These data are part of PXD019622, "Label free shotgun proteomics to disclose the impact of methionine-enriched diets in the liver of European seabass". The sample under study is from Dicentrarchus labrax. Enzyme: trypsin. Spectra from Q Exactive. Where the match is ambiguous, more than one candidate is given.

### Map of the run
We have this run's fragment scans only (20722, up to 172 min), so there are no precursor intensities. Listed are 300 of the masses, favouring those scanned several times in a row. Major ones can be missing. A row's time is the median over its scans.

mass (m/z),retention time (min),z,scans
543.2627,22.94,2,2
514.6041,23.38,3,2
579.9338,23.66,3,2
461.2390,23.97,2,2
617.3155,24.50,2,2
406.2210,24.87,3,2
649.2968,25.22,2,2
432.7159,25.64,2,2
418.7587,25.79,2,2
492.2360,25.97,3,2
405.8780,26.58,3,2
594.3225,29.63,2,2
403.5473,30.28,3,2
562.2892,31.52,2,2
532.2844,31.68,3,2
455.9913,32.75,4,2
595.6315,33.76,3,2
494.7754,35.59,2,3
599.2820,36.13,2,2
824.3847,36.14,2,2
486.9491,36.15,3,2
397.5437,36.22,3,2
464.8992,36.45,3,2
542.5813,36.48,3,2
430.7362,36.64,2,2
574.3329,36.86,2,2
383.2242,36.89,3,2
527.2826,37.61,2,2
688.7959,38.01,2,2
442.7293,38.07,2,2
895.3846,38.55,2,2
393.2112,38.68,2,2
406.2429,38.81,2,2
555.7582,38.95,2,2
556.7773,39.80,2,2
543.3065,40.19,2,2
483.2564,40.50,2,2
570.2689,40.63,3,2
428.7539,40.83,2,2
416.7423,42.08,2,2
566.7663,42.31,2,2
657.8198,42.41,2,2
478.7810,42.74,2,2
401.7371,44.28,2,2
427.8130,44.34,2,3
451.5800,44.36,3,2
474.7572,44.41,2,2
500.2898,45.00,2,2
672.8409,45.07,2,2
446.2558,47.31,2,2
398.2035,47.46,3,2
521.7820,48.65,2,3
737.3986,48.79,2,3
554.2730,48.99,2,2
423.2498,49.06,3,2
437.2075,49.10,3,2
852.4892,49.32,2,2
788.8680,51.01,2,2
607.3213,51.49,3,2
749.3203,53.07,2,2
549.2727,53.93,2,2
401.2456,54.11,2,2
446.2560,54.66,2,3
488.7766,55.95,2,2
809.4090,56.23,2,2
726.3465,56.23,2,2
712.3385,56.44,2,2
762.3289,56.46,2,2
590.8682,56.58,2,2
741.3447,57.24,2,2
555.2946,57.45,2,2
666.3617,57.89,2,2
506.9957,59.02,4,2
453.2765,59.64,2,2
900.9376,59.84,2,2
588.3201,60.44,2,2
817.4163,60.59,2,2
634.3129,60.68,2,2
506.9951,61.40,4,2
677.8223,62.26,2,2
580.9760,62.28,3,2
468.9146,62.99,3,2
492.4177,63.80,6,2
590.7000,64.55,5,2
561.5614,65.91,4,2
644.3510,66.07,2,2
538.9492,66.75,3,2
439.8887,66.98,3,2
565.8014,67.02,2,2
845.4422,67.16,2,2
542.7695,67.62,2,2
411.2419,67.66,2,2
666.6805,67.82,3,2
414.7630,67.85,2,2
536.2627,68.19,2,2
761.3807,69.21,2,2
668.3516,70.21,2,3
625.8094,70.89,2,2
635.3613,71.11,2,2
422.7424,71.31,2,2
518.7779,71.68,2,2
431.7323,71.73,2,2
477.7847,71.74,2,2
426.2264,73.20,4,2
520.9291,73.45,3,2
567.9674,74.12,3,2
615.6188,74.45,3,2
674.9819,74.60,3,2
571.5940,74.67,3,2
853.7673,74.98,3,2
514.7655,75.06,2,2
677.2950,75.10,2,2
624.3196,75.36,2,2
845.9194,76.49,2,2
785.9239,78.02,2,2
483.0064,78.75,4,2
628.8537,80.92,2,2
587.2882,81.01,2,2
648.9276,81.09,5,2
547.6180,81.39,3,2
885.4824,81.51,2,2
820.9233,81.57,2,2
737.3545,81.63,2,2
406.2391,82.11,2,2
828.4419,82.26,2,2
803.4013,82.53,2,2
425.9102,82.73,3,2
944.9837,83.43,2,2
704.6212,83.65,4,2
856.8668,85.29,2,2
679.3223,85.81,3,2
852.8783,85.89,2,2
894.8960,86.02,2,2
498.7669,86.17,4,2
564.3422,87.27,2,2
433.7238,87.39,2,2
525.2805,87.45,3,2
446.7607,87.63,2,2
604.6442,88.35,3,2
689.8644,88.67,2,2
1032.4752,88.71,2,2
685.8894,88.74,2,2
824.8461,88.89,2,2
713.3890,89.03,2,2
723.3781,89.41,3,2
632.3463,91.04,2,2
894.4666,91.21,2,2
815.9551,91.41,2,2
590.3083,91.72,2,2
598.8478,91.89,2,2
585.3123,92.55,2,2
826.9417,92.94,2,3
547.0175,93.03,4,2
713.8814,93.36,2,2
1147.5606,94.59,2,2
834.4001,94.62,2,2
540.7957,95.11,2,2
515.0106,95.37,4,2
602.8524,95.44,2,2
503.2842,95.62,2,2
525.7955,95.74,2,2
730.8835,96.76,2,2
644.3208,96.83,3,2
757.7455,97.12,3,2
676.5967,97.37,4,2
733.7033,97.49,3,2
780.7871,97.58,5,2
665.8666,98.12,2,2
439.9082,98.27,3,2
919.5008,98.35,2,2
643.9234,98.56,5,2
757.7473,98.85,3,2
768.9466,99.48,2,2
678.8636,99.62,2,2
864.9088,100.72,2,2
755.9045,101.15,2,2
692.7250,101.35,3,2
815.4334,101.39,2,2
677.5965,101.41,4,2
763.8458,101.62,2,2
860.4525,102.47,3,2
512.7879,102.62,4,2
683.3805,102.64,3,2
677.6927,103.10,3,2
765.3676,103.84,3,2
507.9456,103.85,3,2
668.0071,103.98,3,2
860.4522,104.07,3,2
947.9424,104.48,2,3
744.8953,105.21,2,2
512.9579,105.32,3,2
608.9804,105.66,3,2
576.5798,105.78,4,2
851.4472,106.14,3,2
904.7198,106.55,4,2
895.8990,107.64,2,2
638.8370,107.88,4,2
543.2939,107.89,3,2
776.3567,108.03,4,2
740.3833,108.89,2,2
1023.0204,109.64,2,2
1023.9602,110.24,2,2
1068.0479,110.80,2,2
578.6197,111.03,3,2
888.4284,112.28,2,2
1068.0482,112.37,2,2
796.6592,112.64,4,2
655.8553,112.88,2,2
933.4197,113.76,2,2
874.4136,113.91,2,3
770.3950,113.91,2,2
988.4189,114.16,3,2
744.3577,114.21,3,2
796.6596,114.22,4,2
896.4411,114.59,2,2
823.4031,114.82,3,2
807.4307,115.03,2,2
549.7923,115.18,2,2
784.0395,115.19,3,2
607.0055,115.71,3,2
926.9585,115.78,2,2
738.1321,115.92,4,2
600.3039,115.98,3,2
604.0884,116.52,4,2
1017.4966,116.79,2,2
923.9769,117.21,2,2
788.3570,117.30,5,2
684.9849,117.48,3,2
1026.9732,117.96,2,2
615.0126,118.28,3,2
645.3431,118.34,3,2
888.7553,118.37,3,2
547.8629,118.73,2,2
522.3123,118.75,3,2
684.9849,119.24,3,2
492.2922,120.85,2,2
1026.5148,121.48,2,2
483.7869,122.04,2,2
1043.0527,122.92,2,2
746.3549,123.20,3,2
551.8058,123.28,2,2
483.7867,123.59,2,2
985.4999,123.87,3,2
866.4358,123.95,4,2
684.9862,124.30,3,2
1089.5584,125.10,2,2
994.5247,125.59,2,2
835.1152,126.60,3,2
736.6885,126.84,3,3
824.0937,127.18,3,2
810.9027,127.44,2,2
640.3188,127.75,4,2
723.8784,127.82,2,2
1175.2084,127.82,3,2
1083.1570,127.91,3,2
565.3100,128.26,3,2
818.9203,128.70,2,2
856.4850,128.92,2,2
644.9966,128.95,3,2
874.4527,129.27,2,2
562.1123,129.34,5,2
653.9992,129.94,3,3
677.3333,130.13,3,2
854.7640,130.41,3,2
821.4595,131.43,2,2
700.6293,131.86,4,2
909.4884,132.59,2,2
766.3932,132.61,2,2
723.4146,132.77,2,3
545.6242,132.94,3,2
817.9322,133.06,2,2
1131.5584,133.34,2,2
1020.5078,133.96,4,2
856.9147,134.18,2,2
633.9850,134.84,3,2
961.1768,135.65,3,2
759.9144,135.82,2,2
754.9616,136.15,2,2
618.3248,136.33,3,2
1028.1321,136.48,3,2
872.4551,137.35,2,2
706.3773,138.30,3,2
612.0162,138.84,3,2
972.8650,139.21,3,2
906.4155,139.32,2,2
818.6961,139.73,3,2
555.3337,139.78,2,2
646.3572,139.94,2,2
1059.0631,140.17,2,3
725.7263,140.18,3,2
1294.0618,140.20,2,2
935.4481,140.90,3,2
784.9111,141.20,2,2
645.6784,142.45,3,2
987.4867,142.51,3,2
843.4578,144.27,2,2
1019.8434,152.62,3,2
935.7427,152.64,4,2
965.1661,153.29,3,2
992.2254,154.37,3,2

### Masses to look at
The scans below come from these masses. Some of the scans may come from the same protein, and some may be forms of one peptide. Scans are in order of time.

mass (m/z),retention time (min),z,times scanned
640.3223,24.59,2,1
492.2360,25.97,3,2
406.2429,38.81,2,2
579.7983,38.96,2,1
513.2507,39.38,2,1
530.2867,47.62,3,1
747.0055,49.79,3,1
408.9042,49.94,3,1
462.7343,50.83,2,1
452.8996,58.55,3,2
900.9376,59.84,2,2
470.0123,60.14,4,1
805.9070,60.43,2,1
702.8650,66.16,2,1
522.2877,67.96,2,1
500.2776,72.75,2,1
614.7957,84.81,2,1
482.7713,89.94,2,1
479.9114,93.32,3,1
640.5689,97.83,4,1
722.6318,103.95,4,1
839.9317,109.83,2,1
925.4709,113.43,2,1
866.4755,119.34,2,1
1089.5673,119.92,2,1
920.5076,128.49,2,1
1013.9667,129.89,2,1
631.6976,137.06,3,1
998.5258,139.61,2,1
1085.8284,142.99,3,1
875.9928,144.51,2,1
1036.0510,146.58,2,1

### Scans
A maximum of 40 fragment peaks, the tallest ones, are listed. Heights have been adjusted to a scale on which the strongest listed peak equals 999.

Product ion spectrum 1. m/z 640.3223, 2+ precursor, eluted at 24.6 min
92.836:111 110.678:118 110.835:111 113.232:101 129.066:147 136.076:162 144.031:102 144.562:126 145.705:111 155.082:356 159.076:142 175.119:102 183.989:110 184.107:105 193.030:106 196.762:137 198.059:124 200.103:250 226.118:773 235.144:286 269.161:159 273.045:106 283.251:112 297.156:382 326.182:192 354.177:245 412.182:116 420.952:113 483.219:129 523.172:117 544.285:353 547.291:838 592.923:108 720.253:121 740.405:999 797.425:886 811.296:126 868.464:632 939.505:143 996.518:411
Likeliest peptide: GEPGAAGPVGPSGAR [very strong]
Protein: Collagen alpha-1(I) chain (col1a1a, A0A8C4NXC0)
Interpreted peaks:
740.405 → y8
797.425 → y9
547.291 → y13^2
226.118 → int PGA
868.464 → y10
996.518 → y12
297.156 → int PGAA
155.082 → int PG
544.285 → y6
200.103 → int GAA
354.177 → int PGAAG
129.066 → int GA
939.505 → y11
159.076 → a2
483.219 → b6
412.182 → b5
175.119 → y1

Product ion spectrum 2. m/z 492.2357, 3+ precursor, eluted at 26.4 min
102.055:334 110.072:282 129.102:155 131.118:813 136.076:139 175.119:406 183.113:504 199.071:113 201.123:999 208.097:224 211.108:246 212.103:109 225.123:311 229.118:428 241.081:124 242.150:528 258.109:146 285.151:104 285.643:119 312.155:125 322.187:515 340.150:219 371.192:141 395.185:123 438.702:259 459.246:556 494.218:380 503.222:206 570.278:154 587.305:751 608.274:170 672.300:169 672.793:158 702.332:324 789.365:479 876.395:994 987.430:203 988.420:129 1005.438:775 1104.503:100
Likeliest peptide: LQEVESSDQHFR [very strong]
Protein: Sorting nexin-1 (snx1a, A0A8C4IS51)
Interpreted peaks:
201.123 → int EV-28
876.395 → y7
1005.438 → y8
587.305 → y4
459.246 → y3
242.150 → b2
322.187 → y2
789.365 → y6
229.118 → int EV
175.119 → y1
494.218 → y8-18^2
102.055 → E immonium
702.332 → y5
225.123 → b2-17
110.072 → H immonium
438.702 → y7^2
211.108 → int EV-18
503.222 → y8^2
987.430 → y8-18
608.274 → y10-18^2
672.300 → y11-18^2
672.793 → y11-17^2
570.278 → y4-17
258.109 → int QE
371.192 → b3
988.420 → y8-17
395.185 → y6^2
285.643 → y4-17^2
1104.503 → y9

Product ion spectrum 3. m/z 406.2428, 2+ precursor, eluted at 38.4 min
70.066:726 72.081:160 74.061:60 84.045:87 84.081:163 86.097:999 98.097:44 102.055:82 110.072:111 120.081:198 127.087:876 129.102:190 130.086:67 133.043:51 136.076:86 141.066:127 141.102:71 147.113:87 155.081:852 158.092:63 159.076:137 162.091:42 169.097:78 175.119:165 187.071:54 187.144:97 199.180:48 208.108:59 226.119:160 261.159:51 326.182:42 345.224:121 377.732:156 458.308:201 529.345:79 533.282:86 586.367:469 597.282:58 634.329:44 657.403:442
Likeliest peptide: GPAGALGIR [very strong]
Protein: Collagen alpha-1(I) chain (col1a1a, A0A8C4NXC0)
Interpreted peaks:
86.097 → L/I immonium
127.087 → a2
155.081 → b2
70.066 → P immonium
586.367 → y6
657.403 → y7
458.308 → y4
175.119 → y1
226.119 → b3
377.732 → y8^2
345.224 → y3
529.345 → y5
169.097 → int PA
141.102 → int PA-28
158.092 → y1-17
208.108 → b3-18

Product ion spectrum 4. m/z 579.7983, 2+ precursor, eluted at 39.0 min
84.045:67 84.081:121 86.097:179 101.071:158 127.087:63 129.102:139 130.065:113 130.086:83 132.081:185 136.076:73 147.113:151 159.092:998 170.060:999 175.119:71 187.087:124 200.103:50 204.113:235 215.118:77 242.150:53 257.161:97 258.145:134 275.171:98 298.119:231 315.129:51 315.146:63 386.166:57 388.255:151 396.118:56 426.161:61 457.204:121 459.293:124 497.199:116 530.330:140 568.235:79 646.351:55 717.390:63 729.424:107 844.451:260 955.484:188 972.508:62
Likeliest peptide: WQDAQAALQK [very strong]
Protein: Sorting nexin-1 (snx1a, A0A8C4IS51)
Interpreted peaks:
159.092 → W immonium
844.451 → y8
298.119 → b2-17
955.484 → y9-17
86.097 → L/I immonium
101.071 → Q immonium
147.113 → y1
388.255 → y3
530.330 → y5
129.102 → y1-18
258.145 → y2-17
459.293 → y4
84.081 → K-17 immonium
729.424 → y7
275.171 → y2
257.161 → y2-18
130.086 → y1-17
84.045 → Q-17 immonium
315.146 → b2
972.508 → y9
386.166 → int DAQA
242.150 → int LQ
315.129 → int QDA
200.103 → int AQ

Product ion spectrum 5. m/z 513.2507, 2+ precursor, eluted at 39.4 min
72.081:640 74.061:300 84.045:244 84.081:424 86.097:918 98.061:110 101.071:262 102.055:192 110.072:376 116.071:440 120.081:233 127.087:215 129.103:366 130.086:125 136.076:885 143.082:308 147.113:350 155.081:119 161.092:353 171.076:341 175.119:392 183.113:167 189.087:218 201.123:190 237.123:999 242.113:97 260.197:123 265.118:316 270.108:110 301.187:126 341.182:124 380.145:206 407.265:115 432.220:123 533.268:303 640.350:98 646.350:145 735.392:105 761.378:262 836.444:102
Likeliest peptide: TYDLTAADR [very strong]
Protein: Sec1 family domain-containing protein 1 (A0A8P4KNM0)
Interpreted peaks:
237.123 → a2
86.097 → L/I immonium
136.076 → Y immonium
175.119 → y1
265.118 → b2
143.082 → int AA
533.268 → y5
74.061 → a1
761.378 → y7
380.145 → b3
646.350 → y6
432.220 → y4

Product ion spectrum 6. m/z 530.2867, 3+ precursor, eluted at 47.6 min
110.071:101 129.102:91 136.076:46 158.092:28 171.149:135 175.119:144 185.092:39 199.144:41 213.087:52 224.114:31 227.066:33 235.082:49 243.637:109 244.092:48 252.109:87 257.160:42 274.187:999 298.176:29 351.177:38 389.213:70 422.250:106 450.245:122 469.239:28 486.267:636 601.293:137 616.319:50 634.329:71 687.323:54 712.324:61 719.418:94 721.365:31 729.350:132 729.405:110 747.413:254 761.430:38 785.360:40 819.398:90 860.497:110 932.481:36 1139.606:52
Likeliest peptide: VVNHPSLLQDPDVR [very strong]
Protein: Sorting nexin-1 (snx1a, A0A8C4IS51)
Interpreted peaks:
274.187 → y2
486.267 → y4
747.413 → b7
175.119 → y1
601.293 → y5
171.149 → a2
729.350 → y6
450.245 → b4
860.497 → b8
729.405 → b7-18
243.637 → y4^2
422.250 → a4
110.071 → H immonium
719.418 → a7
252.109 → int NH
634.329 → b6
389.213 → y3
712.324 → y6-17
213.087 → int DP
1139.606 → y10
616.319 → b6-18
244.092 → int QD
257.160 → y2-17
199.144 → b2
185.092 → int PS
351.177 → int VNH
224.114 → int NH-28
298.176 → int PSL
469.239 → y4-17
158.092 → y1-17

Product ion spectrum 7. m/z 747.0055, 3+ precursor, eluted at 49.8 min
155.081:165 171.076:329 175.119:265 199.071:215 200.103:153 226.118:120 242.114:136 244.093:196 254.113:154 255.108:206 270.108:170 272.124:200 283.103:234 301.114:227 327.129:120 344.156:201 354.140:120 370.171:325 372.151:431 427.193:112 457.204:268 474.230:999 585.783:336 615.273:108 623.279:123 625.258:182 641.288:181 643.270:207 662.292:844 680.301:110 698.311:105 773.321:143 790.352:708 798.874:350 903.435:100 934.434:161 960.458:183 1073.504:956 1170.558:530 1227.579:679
Likeliest peptide: GDAGAP(ox)GTP(ox)GAQGPP(ox)GLQGMP(ox)GER [moderate]
Protein: Collagen alpha-1(I) chain (col1a1a, A0A8C4NXC0), if the peptide is right
Interpreted peaks:
474.230 → y4
1073.504 → y10
662.292 → y6
790.352 → y7
1227.579 → y12
1170.558 → y11
372.151 → b5
798.874 → y16^2
585.783 → y11^2
171.076 → int P(ox)G
370.171 → int P(ox)GAQ
457.204 → y4-17
175.119 → y1
283.103 → b4-18
301.114 → b4
643.270 → b8
344.156 → y3-17
272.124 → int P(ox)GT
244.093 → b3
960.458 → y9
625.258 → b8-18
155.081 → int GP
934.434 → y19^2
254.113 → int P(ox)GT-18
200.103 → int AQ
773.321 → y7-17
242.114 → int GAP(ox)
354.140 → b5-18
427.193 → int P(ox)GAQG
615.273 → a8
903.435 → y8

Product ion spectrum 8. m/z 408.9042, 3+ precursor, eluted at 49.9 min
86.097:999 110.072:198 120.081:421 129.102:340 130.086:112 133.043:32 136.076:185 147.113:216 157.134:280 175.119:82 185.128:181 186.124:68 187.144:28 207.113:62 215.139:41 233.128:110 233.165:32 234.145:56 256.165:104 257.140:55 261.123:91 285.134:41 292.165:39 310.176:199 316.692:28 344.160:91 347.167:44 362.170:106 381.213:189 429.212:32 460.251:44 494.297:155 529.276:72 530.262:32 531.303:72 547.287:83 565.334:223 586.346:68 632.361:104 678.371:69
Likeliest peptide: GKPYTIALAYK [very strong]
Protein: 5-formyltetrahydrofolate cyclo-ligase (mthfs, A0A8P4KKE0)
Interpreted peaks:
86.097 → L/I immonium
129.102 → y1-18
157.134 → int IA-28
565.334 → y5
147.113 → y1
310.176 → y2
381.213 → y3
136.076 → Y immonium
185.128 → int IA
494.297 → y4
130.086 → y1-17
233.128 → int PY-28
362.170 → int PYT
256.165 → int ALA
261.123 → int PY
344.160 → int PYT-18
547.287 → b5
529.276 → b5-18
186.124 → b2
215.139 → int TI
292.165 → y2-18
530.262 → b5-17
429.212 → b4-17
187.144 → int TI-28

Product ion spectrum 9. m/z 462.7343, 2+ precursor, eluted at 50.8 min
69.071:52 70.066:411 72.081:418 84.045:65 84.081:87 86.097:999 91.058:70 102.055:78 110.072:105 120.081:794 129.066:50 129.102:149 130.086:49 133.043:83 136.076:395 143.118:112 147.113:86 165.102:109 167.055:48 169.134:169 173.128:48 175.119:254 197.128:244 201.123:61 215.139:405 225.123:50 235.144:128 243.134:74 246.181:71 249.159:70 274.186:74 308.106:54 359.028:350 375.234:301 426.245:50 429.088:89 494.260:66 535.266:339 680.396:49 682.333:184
Likeliest peptide: ELFC(cam)TVR [very strong]
Protein: Translin (tsn, A0A8P4GM56)
Interpreted peaks:
86.097 → L/I immonium
120.081 → F immonium
72.081 → V immonium
215.139 → a2
535.266 → y4
375.234 → y3
175.119 → y1
682.333 → y5
133.043 → C(cam) immonium
102.055 → a1
243.134 → b2
274.186 → y2
84.045 → E-18 immonium
201.123 → int TV
308.106 → int FC(cam)
225.123 → b2-18
173.128 → int TV-28

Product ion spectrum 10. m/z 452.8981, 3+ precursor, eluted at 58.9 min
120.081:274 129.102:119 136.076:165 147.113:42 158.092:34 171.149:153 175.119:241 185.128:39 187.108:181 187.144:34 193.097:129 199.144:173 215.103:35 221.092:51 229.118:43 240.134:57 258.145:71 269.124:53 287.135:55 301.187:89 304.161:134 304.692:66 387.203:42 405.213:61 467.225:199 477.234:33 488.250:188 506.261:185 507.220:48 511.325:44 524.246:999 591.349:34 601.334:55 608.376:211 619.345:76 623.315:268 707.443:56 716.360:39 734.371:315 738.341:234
Likeliest peptide: KEFTIDVGYER [very strong]
Protein: Actin-related protein 3 (LOC127366200, A0A8C4HAY6)
Interpreted peaks:
524.246 → y4
734.371 → b6
120.081 → F immonium
623.315 → y5
175.119 → y1
738.341 → y6
467.225 → y3
488.250 → b4-18
506.261 → b4
187.108 → int DV-28
136.076 → Y immonium
304.161 → y2
193.097 → int GY-28
619.345 → b5
258.145 → b2
405.213 → b3
240.134 → b2-18
287.135 → y2-17
601.334 → b5-18
221.092 → int GY
507.220 → y4-17
229.118 → int ID
387.203 → b3-18
716.360 → b6-18
215.103 → int DV
158.092 → y1-17
591.349 → a5
477.234 → int FTID
Likely interfering peptide: VVVPPLPGK (2+), giving y1 147.113, b2 199.144, y3 301.187, y5 511.325, y6 608.376, y7 707.443

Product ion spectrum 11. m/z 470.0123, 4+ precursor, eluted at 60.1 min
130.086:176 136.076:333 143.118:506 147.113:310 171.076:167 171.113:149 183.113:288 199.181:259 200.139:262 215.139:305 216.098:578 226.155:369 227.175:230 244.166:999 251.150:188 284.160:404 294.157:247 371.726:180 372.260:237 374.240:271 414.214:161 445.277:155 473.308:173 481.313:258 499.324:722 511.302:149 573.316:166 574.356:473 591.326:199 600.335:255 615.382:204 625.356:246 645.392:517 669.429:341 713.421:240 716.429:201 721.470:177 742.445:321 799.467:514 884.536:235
Likeliest peptide: TNIEGIDIHYLHVKPK [very strong]
Protein: Epoxide hydrolase (ephx1, A0A8P4KJD3)
Interpreted peaks:
244.166 → y2
216.098 → b2
226.155 → y2-18
136.076 → Y immonium
147.113 → y1
625.356 → y10^2
372.260 → y3
884.536 → y7
721.470 → y6
130.086 → y1-17
414.214 → int IHY
511.302 → y8^2

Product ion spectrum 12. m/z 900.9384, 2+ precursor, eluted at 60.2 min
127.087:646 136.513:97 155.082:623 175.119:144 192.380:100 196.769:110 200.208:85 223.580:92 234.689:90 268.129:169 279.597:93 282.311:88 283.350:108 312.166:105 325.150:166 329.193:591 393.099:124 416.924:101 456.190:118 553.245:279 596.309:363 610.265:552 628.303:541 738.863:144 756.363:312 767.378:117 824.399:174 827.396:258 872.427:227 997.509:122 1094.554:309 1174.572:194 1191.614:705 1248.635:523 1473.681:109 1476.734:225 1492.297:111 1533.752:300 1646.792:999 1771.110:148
Likeliest peptide: GPP(ox)GPMGPPGLAGAP(ox)GEPGR [moderate]
Protein: Collagen alpha-1(I) chain (col1a1a, A0A8C4NXC0), if the peptide is right
Interpreted peaks:
1646.792 → y18
1191.614 → y13
127.087 → a2
155.082 → b2
329.193 → y3
610.265 → b7
628.303 → y6
1248.635 → y14
596.309 → y13^2
756.363 → y8
1094.554 → y12
1533.752 → y17
553.245 → b6
827.396 → y9
872.427 → y19^2
1476.734 → y16
268.129 → b3
325.150 → b4
175.119 → y1
738.863 → y16^2
997.509 → y11
456.190 → int P(ox)GPMG
767.378 → y17^2
312.166 → y3-17

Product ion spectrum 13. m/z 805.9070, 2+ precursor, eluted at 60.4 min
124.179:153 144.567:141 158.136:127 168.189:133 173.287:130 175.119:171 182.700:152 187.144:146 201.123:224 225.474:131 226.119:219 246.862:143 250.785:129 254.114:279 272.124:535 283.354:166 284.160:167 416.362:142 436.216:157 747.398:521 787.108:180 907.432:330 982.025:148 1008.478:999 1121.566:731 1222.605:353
Likeliest peptide: STTVTLTC(cam)GTETALR [strong]
Protein: Glucosidase 2 subunit beta (LOC127379638, A0A8C4E8T8)
Interpreted peaks:
1008.478 → y9
1121.566 → y10
272.124 → b3-18
747.398 → y7
1222.605 → y11
907.432 → y8
201.123 → int TV
175.119 → y1

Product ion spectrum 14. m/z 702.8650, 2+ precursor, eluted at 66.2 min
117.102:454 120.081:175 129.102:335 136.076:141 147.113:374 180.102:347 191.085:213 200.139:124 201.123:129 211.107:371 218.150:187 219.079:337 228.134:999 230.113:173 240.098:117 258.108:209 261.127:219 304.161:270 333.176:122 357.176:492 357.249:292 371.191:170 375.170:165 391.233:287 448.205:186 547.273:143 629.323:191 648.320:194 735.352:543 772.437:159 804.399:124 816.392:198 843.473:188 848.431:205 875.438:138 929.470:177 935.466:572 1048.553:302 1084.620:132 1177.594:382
Likeliest peptide: VQELSISTVDDAK [very strong]
Protein: Hsp90 co-chaperone Cdc37 (A0A8C4HT40)
Interpreted peaks:
228.134 → b2
935.466 → y9
735.352 → y7
357.176 → b3
1177.594 → y11
147.113 → y1
211.107 → b2-17
129.102 → y1-18
1048.553 → y10
258.108 → int QE
848.431 → y8
648.320 → y6
218.150 → y2
448.205 → y4
230.113 → int QE-28
371.191 → int QEL
547.273 → y5
201.123 → y2-17
200.139 → a2
333.176 → y3
240.098 → int QE-18

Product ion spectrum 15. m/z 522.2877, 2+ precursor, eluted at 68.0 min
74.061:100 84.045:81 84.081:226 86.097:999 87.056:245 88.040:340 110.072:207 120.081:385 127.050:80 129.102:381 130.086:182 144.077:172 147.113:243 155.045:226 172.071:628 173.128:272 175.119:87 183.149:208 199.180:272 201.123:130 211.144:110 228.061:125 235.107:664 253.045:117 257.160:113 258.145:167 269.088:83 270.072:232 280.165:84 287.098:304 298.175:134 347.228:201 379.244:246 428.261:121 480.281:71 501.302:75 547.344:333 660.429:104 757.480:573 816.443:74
Likeliest peptide: NGDPISISLK [strong]
Protein: Coronin (coro1ca, A0A8P4KB27)
Interpreted peaks:
86.097 → L/I immonium
172.071 → b2
757.480 → y7
129.102 → y1-18
88.040 → D immonium
547.344 → y5
287.098 → b3
173.128 → int IS-28
379.244 → y7^2
87.056 → a1
147.113 → y1
270.072 → b3-17
84.081 → K-17 immonium
155.045 → b2-17
183.149 → int PI-28
347.228 → y3
130.086 → y1-17
144.077 → a2
298.175 → int PIS
201.123 → int IS
211.144 → int PI
660.429 → y6
280.165 → int PIS-18
269.088 → b3-18

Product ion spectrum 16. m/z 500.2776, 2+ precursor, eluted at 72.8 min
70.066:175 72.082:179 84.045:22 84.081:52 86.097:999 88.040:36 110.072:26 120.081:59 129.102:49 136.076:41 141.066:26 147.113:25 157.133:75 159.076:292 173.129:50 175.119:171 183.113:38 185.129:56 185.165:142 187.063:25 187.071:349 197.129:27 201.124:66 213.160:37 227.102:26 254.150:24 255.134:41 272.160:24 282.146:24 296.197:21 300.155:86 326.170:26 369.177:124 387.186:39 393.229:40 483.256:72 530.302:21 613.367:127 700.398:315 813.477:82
Likeliest peptide: DALSLPVER [very strong]
Protein: adenosine deaminase (ada2a, A0A8P4G042)
Interpreted peaks:
86.097 → L/I immonium
187.071 → b2
700.398 → y6
159.076 → a2
72.082 → V immonium
70.066 → P immonium
175.119 → y1
613.367 → y5
369.177 → b4-18
300.155 → b3
813.477 → y7
157.133 → int AL-28
483.256 → y4-17
201.124 → int LS
185.129 → int AL
173.129 → int LS-28
387.186 → b4
183.113 → int LS-18
88.040 → a1
197.129 → int PV
326.170 → int PVE
282.146 → b3-18
272.160 → a3
84.045 → E-18 immonium

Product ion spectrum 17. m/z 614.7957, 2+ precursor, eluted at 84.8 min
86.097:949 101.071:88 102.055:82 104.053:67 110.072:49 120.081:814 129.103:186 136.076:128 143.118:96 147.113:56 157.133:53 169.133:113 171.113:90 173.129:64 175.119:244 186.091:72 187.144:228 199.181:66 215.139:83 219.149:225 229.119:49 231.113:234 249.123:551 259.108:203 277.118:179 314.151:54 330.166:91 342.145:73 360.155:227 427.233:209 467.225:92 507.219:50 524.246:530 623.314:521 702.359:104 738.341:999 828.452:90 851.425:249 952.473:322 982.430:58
Compared with scan 10, the neutral mass is about 128.10 Da lighter. The peaks in common include that scan's y1, y3, y4, y5 and y6. Shifted by that mass: scan 10's b3 to 277.118 (b2 here).
Likeliest peptide: EFTIDVGYER [very strong]
Protein: Actin-related protein 3 (LOC127366200, A0A8C4HAY6)
Interpreted peaks:
738.341 → y6
86.097 → L/I immonium
120.081 → F immonium
249.123 → a2
524.246 → y4
623.314 → y5
952.473 → y8
851.425 → y7
175.119 → y1
187.144 → int TI-28
360.155 → b3-18
259.108 → b2-18
277.118 → b2
136.076 → Y immonium
467.225 → y3
330.166 → int TID
215.139 → int TI
102.055 → a1
507.219 → y4-17
229.119 → int ID

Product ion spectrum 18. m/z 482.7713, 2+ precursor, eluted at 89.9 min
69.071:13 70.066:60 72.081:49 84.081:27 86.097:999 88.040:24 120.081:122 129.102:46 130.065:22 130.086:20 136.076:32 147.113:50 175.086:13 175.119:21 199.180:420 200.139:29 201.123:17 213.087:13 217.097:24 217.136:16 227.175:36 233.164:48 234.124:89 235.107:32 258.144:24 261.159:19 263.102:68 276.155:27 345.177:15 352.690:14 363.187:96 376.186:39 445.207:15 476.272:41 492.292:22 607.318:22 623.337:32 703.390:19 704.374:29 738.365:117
Likeliest peptide: LIDFLSEK [very strong]
Protein: Rho guanine nucleotide exchange factor (GEF) 1 (arhgef1, A0A8C4DE80)
Interpreted peaks:
86.097 → L/I immonium
199.180 → a2
120.081 → F immonium
738.365 → y6
363.187 → y3
263.102 → int DF
147.113 → y1
233.164 → int FL-28
129.102 → y1-18
476.272 → y4
376.186 → int IDF
227.175 → b2
235.107 → int DF-28
623.337 → y5
276.155 → y2
84.081 → K-17 immonium
88.040 → D immonium
258.144 → y2-18
130.086 → y1-17
261.159 → int FL
201.123 → int LS
345.177 → y3-18

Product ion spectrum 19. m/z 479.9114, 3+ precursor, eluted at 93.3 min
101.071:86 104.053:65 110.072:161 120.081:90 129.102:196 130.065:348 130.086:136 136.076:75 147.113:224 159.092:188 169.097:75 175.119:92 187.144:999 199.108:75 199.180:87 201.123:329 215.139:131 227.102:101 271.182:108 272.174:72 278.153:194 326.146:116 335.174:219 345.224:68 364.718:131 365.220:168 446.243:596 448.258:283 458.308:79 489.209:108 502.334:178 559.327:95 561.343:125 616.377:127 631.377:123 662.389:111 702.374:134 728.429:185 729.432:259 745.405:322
Likeliest peptide: KSTTVVESWEGSK [weak]
Protein: MRH domain-containing protein (LOC127359183, A0A8C4NW90), if the peptide is right
Interpreted peaks:
745.405 → b7
147.113 → y1
129.102 → y1-18
159.092 → b3^2
130.086 → y1-17
616.377 → b6
199.108 → b2-17

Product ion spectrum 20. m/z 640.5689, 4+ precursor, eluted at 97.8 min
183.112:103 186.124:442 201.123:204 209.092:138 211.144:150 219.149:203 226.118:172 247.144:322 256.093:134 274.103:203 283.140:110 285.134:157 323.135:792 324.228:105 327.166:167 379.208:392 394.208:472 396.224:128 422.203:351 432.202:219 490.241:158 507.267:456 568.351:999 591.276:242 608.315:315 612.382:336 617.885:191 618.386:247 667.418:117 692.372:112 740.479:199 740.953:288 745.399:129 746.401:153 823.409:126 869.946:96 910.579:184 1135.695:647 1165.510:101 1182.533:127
Likeliest peptide: GDTVFFHPLLIHGSGMNQTQGFR [weak]
Protein: Phytanoyl-CoA dioxygenase, peroxisomal (phyh, A0A8P4K2P9), if the peptide is right
Interpreted peaks:
507.267 → y4
379.208 → y3
608.315 → y5
274.103 → b3
490.241 → y4-17
256.093 → b3-18
1182.533 → y11
1165.510 → y11-17
869.946 → y16-17^2

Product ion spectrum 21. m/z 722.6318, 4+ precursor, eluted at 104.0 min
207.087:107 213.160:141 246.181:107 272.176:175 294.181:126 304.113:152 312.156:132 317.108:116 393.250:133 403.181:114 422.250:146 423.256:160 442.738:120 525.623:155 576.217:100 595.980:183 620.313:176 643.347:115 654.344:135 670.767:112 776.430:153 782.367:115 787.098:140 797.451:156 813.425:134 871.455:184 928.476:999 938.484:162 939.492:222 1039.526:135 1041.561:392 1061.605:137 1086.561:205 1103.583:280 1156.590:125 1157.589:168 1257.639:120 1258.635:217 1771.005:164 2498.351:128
Likeliest peptide: VVNHPSLLQDPDVREFLEREELPR [strong]
Protein: Sorting nexin-1 (snx1a, A0A8C4IS51)
Interpreted peaks:
928.476 → y7
1041.561 → y8
1103.583 → b10
1086.561 → b10-17
272.176 → y2
654.344 → int PSLLQD
813.425 → y20^3
312.156 → int PDV
643.347 → y5

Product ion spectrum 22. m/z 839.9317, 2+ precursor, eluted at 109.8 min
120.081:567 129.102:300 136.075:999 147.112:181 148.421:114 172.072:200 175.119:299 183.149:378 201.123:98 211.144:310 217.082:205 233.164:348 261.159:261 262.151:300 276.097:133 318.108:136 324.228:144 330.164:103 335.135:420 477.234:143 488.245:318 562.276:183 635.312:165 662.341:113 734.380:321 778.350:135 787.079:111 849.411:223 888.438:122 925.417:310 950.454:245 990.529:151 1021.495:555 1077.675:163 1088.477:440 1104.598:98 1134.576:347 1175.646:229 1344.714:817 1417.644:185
Likeliest peptide: NGYPIIATDVFPESR [strong]
Protein: 3-hydroxyisobutyrate dehydrogenase (hibadha, A0A8C4HMD2)
Interpreted peaks:
136.075 → Y immonium
1344.714 → y12
120.081 → F immonium
1021.495 → y9
335.135 → b3
183.149 → int PI-28
1134.576 → y10
734.380 → y6
488.245 → y4
211.144 → int PI
262.151 → y2
175.119 → y1
950.454 → y8
849.411 → y7
217.082 → int TD
172.072 → b2
635.312 → y5
324.228 → int PII
318.108 → b3-17

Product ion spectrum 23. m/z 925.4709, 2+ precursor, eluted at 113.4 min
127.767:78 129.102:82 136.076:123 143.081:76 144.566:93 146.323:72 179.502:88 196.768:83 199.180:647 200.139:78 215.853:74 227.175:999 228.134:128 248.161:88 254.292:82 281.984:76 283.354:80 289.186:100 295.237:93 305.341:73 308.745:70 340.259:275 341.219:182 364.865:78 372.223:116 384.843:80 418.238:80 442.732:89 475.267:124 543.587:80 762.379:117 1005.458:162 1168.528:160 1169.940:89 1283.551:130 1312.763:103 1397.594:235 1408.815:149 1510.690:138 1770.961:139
Likeliest peptide: LIILNDYDQASEWAAK [very strong]
Protein: Glucosamine-6-phosphate isomerase (gnpda1, A0A8C4DUH8)
Interpreted peaks:
227.175 → b2
199.180 → a2
340.259 → b3
1397.594 → y12
341.219 → int ILN
1005.458 → y9
1168.528 → y10
1510.690 → y13
1283.551 → y11
228.134 → int LN
475.267 → y4
136.076 → Y immonium
762.379 → y7
289.186 → y3
129.102 → y1-18
200.139 → y2-18
143.081 → int AA

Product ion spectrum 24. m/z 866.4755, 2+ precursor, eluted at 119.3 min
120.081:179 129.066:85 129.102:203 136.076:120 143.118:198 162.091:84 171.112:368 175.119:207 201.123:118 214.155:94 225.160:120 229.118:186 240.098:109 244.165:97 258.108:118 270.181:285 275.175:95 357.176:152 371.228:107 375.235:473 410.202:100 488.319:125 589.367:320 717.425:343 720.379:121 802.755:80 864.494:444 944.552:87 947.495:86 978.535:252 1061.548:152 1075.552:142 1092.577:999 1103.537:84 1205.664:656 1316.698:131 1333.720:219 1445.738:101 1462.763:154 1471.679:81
Likeliest peptide: GLVEQINNFQTLSLR [very strong]
Protein: Transmembrane protein 43 (LOC127372556, A0A8C4EXD6)
Interpreted peaks:
1092.577 → y9
1205.664 → y10
375.235 → y3
864.494 → y7
171.112 → b2
717.425 → y6
589.367 → y5
270.181 → b3
978.535 → y8
1333.720 → y11
175.119 → y1
143.118 → a2
229.118 → int VE
120.081 → F immonium
1462.763 → y12
357.176 → int VEQ
1075.552 → y9-17
1316.698 → y11-17
488.319 → y4
201.123 → int LS
258.108 → int EQ
240.098 → int EQ-18
1445.738 → y12-17

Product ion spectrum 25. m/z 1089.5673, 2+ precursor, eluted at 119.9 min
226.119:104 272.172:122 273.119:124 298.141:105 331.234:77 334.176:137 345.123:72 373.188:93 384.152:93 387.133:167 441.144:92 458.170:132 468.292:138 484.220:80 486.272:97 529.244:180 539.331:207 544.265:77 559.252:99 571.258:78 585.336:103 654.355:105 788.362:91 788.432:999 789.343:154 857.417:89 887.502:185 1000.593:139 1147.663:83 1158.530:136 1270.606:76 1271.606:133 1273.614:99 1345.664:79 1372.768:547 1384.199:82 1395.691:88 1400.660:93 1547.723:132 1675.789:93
Likeliest peptide: LGYAGNTEPQFIVPSC(cam)IAIK [strong]
Protein: Actin-related protein 3 (LOC127366200, A0A8C4HAY6)
Interpreted peaks:
788.432 → y7
1372.768 → y12
887.502 → y8
529.244 → int PSC(cam)IA
789.343 → b8-17
1000.593 → y9
334.176 → b3
273.119 → int GNT
226.119 → int PQ
585.336 → int PQFIV
559.252 → b6-17
1273.614 → b12-18
486.272 → int PQFI
373.188 → int PQF
788.362 → b8-18
1147.663 → y10
331.234 → y3
345.123 → int PSC(cam)

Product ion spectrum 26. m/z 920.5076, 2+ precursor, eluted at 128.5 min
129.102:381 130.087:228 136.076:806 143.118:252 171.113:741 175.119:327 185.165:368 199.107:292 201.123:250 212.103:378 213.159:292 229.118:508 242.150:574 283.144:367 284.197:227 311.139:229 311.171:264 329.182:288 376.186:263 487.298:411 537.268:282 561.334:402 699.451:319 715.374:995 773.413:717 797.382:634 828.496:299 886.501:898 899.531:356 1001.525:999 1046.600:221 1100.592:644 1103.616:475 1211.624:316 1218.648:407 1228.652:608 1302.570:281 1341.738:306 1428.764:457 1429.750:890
Likeliest peptide: AVLQSLQVDLPDLSVSR [strong]
Protein: Methionine--tRNA ligase, mitochondrial (mars2, A0A8P4K4E0)
Interpreted peaks:
1001.525 → y9
886.501 → y8
171.113 → b2
773.413 → y7
1100.592 → y10
1228.652 → y11
1428.764 → y13
561.334 → y5
175.119 → y1
1211.624 → y11-17
1341.738 → y12
329.182 → int LQS
311.171 → int LQS-18
143.118 → a2
284.197 → b3
Likely interfering peptide: IDFYFDENPYFENK (2+), giving b2 229.118, b3 376.186, y4 537.268, y6 797.382, y10 1302.570

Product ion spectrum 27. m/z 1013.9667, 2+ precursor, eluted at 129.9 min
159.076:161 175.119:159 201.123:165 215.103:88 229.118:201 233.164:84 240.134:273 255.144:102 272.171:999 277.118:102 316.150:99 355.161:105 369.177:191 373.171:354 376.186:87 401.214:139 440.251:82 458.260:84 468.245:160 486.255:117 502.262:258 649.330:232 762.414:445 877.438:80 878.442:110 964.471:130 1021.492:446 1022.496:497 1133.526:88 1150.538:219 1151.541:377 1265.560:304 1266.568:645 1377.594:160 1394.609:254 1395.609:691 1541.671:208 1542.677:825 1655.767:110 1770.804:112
Likeliest peptide: GTVDLFEDEGSDLFTEPR [very strong]
Protein: Sorting nexin-1 (snx1a, A0A8C4IS51)
Interpreted peaks:
272.171 → y2
1022.496 → y9 iso1
1021.492 → y9
762.414 → y6
373.171 → b4
1265.560 → y11
240.134 → b3-18
502.262 → y4
1394.609 → y12
649.330 → y5
1150.538 → y10
1541.671 → y13
229.118 → int DL
201.123 → int TV
159.076 → b2
468.245 → b5-18
175.119 → y1
401.214 → y3
964.471 → y8
486.255 → b5
355.161 → b4-18
255.144 → y2-17
277.118 → int FE
316.150 → int TVD
215.103 → int VD
376.186 → int DLF
458.260 → a5
877.438 → y7

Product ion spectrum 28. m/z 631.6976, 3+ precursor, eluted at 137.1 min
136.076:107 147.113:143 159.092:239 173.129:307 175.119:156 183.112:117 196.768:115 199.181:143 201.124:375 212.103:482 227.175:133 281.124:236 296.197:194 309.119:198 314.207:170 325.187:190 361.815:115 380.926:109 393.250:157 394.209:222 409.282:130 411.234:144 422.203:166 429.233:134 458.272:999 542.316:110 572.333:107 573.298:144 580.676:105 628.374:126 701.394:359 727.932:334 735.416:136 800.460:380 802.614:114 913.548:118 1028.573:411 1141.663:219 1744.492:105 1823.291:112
Likeliest peptide: GGPNIISLLDIVKDPVSR [moderate]; else GGPNIISLIDIVKDPVSR [very weak]
Leucine and isoleucine cannot be told apart here.
Protein: non-specific serine/threonine protein kinase (LOC127366556, A0A8P4GED5)
Interpreted peaks for the first candidate:
458.272 → y4
212.103 → b3
1028.573 → y9
800.460 → y7
201.124 → int IS
701.394 → y6
727.932 → y13^2
173.129 → int IS-28
1141.663 → y10
309.119 → b4-17
296.197 → int IIS-18
325.187 → int PNI
314.207 → int IIS
422.203 → b5-17
175.119 → y1
573.298 → y5
199.181 → int II-28
429.233 → int SLLD
227.175 → int II
913.548 → y8
183.112 → int IS-18

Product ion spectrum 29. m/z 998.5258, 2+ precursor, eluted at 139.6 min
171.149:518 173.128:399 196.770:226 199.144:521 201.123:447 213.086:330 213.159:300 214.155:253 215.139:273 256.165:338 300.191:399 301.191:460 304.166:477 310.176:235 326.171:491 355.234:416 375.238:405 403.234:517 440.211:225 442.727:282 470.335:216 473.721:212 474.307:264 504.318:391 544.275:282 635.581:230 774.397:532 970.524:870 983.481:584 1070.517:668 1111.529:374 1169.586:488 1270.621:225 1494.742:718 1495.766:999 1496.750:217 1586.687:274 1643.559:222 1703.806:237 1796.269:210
Likeliest peptide: VVVGFPDLVSPNEVYSFK [strong]
Protein: von Willebrand factor A domain-containing protein 8 (vwa8, A0A8C4IV58)
Interpreted peaks:
1494.742 → y13
1070.517 → y9
983.481 → y8
199.144 → b2
171.149 → a2
403.234 → int VVGF
326.171 → int PDL
1169.586 → y10
304.166 → int VGF
355.234 → b4
300.191 → int LVS
256.165 → int VVG
544.275 → y4
440.211 → int PNEV

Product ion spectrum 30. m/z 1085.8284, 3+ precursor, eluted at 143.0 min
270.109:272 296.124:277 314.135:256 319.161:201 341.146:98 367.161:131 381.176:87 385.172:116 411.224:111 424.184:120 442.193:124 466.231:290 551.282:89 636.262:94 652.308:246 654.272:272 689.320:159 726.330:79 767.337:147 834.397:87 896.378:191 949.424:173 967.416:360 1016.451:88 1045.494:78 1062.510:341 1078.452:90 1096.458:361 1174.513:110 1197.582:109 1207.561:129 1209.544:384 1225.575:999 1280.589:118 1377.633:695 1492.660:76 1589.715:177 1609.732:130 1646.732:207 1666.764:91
Likeliest peptide: KSDLFQDDLYPDTAGPDPALEAEDWFDGK [very strong]
Protein: Coronin (coro1ca, A0A8P4KB27)
Interpreted peaks:
1225.575 → b10
1377.633 → y12
1209.544 → y10
1096.458 → y9
967.416 → y8
1062.510 → b9
466.231 → y4
270.109 → int GPD
314.135 → b3-17
652.308 → y5
1646.732 → y15
319.161 → y3
896.378 → y7
1589.715 → y14
949.424 → b8
689.320 → y12^2
767.337 → y6
367.161 → int GPDP
1609.732 → b14
1207.561 → b10-18
442.193 → int PDTAG
1280.589 → y11
385.172 → int PDTA
411.224 → int PALE
1197.582 → a10
341.146 → int AGPD
1666.764 → b15
1078.452 → y9-18
381.176 → int PDPA
834.397 → b7
1492.660 → y13

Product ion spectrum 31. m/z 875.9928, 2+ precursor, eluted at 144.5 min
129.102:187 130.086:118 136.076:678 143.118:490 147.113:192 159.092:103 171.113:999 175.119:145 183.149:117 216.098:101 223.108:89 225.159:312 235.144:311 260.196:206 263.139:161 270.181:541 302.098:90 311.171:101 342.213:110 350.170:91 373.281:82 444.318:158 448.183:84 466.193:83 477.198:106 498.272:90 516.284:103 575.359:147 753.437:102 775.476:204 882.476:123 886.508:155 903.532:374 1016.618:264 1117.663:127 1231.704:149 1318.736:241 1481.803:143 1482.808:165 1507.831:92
Likeliest peptide: AVVYSNTIQSIMAIIK [very strong]
Protein: Guanine nucleotide-binding protein G(i) subunit alpha-2 (LOC127371272, A0A8C4FFE8)
Interpreted peaks:
171.113 → b2
136.076 → Y immonium
270.181 → b3
143.118 → a2
903.532 → y8
235.144 → int VY-28
1016.618 → y9
1318.736 → y12
260.196 → y2
775.476 → y7
147.113 → y1
129.102 → y1-18
1482.808 → y13 iso1
263.139 → int VY
444.318 → y4
886.508 → y8-17
1231.704 → y11
575.359 → y5
1481.803 → y13
1117.663 → y10
130.086 → y1-17
216.098 → int NT
350.170 → int VYS
466.193 → int YSNT
373.281 → y3

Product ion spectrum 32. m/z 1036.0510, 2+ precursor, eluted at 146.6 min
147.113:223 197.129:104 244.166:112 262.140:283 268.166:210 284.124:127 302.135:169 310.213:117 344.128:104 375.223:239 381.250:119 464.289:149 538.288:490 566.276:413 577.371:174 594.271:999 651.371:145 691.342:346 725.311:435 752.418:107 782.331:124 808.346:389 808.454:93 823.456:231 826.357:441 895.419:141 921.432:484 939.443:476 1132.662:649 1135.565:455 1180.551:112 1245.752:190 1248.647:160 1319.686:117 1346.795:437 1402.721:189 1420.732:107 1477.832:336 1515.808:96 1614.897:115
Likeliest peptide: no reliable match

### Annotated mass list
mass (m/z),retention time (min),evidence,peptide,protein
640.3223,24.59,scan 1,GEPGAAGPVGPSGAR,col1a1a
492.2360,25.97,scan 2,LQEVESSDQHFR,snx1a
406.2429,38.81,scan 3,GPAGALGIR,col1a1a
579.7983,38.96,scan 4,WQDAQAALQK,snx1a
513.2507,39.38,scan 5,TYDLTAADR,Sec1 family domain-containing protein 1 (A0A8P4KNM0)
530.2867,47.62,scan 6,VVNHPSLLQDPDVR,snx1a
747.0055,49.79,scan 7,GDAGAP(ox)GTP(ox)GAQGPP(ox)GLQGMP(ox)GER (uncertain),"col1a1a, if the peptide is right"
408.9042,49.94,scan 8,GKPYTIALAYK,mthfs
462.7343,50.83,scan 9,ELFC(cam)TVR,tsn
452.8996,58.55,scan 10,KEFTIDVGYER,Actin-related protein 3 (A0A8C4HAY6)
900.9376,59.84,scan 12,GPP(ox)GPMGPPGLAGAP(ox)GEPGR (uncertain),"col1a1a, if the peptide is right"
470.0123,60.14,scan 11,TNIEGIDIHYLHVKPK,ephx1
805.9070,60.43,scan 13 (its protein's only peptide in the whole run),STTVTLTC(cam)GTETALR,Glucosidase 2 subunit beta (A0A8C4E8T8) (rests on one peptide)
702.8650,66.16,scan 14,VQELSISTVDDAK,Hsp90 co-chaperone Cdc37 (A0A8C4HT40)
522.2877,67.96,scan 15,NGDPISISLK,coro1ca
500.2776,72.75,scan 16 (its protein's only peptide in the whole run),DALSLPVER,ada2a (rests on one peptide)
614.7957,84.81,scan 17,EFTIDVGYER,Actin-related protein 3 (A0A8C4HAY6)
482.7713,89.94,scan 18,LIDFLSEK,arhgef1
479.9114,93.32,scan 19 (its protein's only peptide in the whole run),KSTTVVESWEGSK (only a guess),"MRH domain-containing protein (A0A8C4NW90), if the peptide is right (rests on one peptide)"
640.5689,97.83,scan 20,GDTVFFHPLLIHGSGMNQTQGFR (uncertain),"phyh, if the peptide is right"
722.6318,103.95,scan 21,VVNHPSLLQDPDVREFLEREELPR,snx1a
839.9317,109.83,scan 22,NGYPIIATDVFPESR,hibadha
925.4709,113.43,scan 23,LIILNDYDQASEWAAK,gnpda1
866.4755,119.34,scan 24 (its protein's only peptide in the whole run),GLVEQINNFQTLSLR,Transmembrane protein 43 (A0A8C4EXD6) (rests on one peptide)
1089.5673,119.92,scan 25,LGYAGNTEPQFIVPSC(cam)IAIK,Actin-related protein 3 (A0A8C4HAY6)
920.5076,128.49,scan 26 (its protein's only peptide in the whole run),AVLQSLQVDLPDLSVSR,mars2 (rests on one peptide)
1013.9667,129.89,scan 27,GTVDLFEDEGSDLFTEPR,snx1a
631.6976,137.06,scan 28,GGPNIISLLDIVKDPVSR (I or L uncertain),non-specific serine/threonine protein kinase (A0A8P4GED5)
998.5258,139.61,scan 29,VVVGFPDLVSPNEVYSFK,vwa8
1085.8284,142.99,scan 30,KSDLFQDDLYPDTAGPDPALEAEDWFDGK,coro1ca
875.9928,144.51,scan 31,AVVYSNTIQSIMAIIK,Guanine nucleotide-binding protein G(i) subunit alpha-2 (A0A8C4FFE8)
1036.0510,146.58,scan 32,unknown,-

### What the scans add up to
- Scans 1 and 3: 2 peptides of Collagen alpha-1(I) chain (col1a1a, A0A8C4NXC0). These scans cover residues 766-780 and 1069-1077 of its 1447 residues. Scans 7 and 12 may belong here too.
- Scans 2, 4, 6, 21 and 27: 5 peptides of Sorting nexin-1 (snx1a, A0A8C4IS51). These scans cover residues 242-259, 527-550, 591-602 and 698-707 of its 800 residues.
- Scans 10, 17 and 25: 3 peptides of Actin-related protein 3 (LOC127366200, A0A8C4HAY6). These scans cover residues 71-90 and 317-327 of its 470 residues.
- Scans 15 and 30: 2 peptides of Coronin (coro1ca, A0A8P4KB27). These scans cover residues 1110-1148 of its 1230 residues.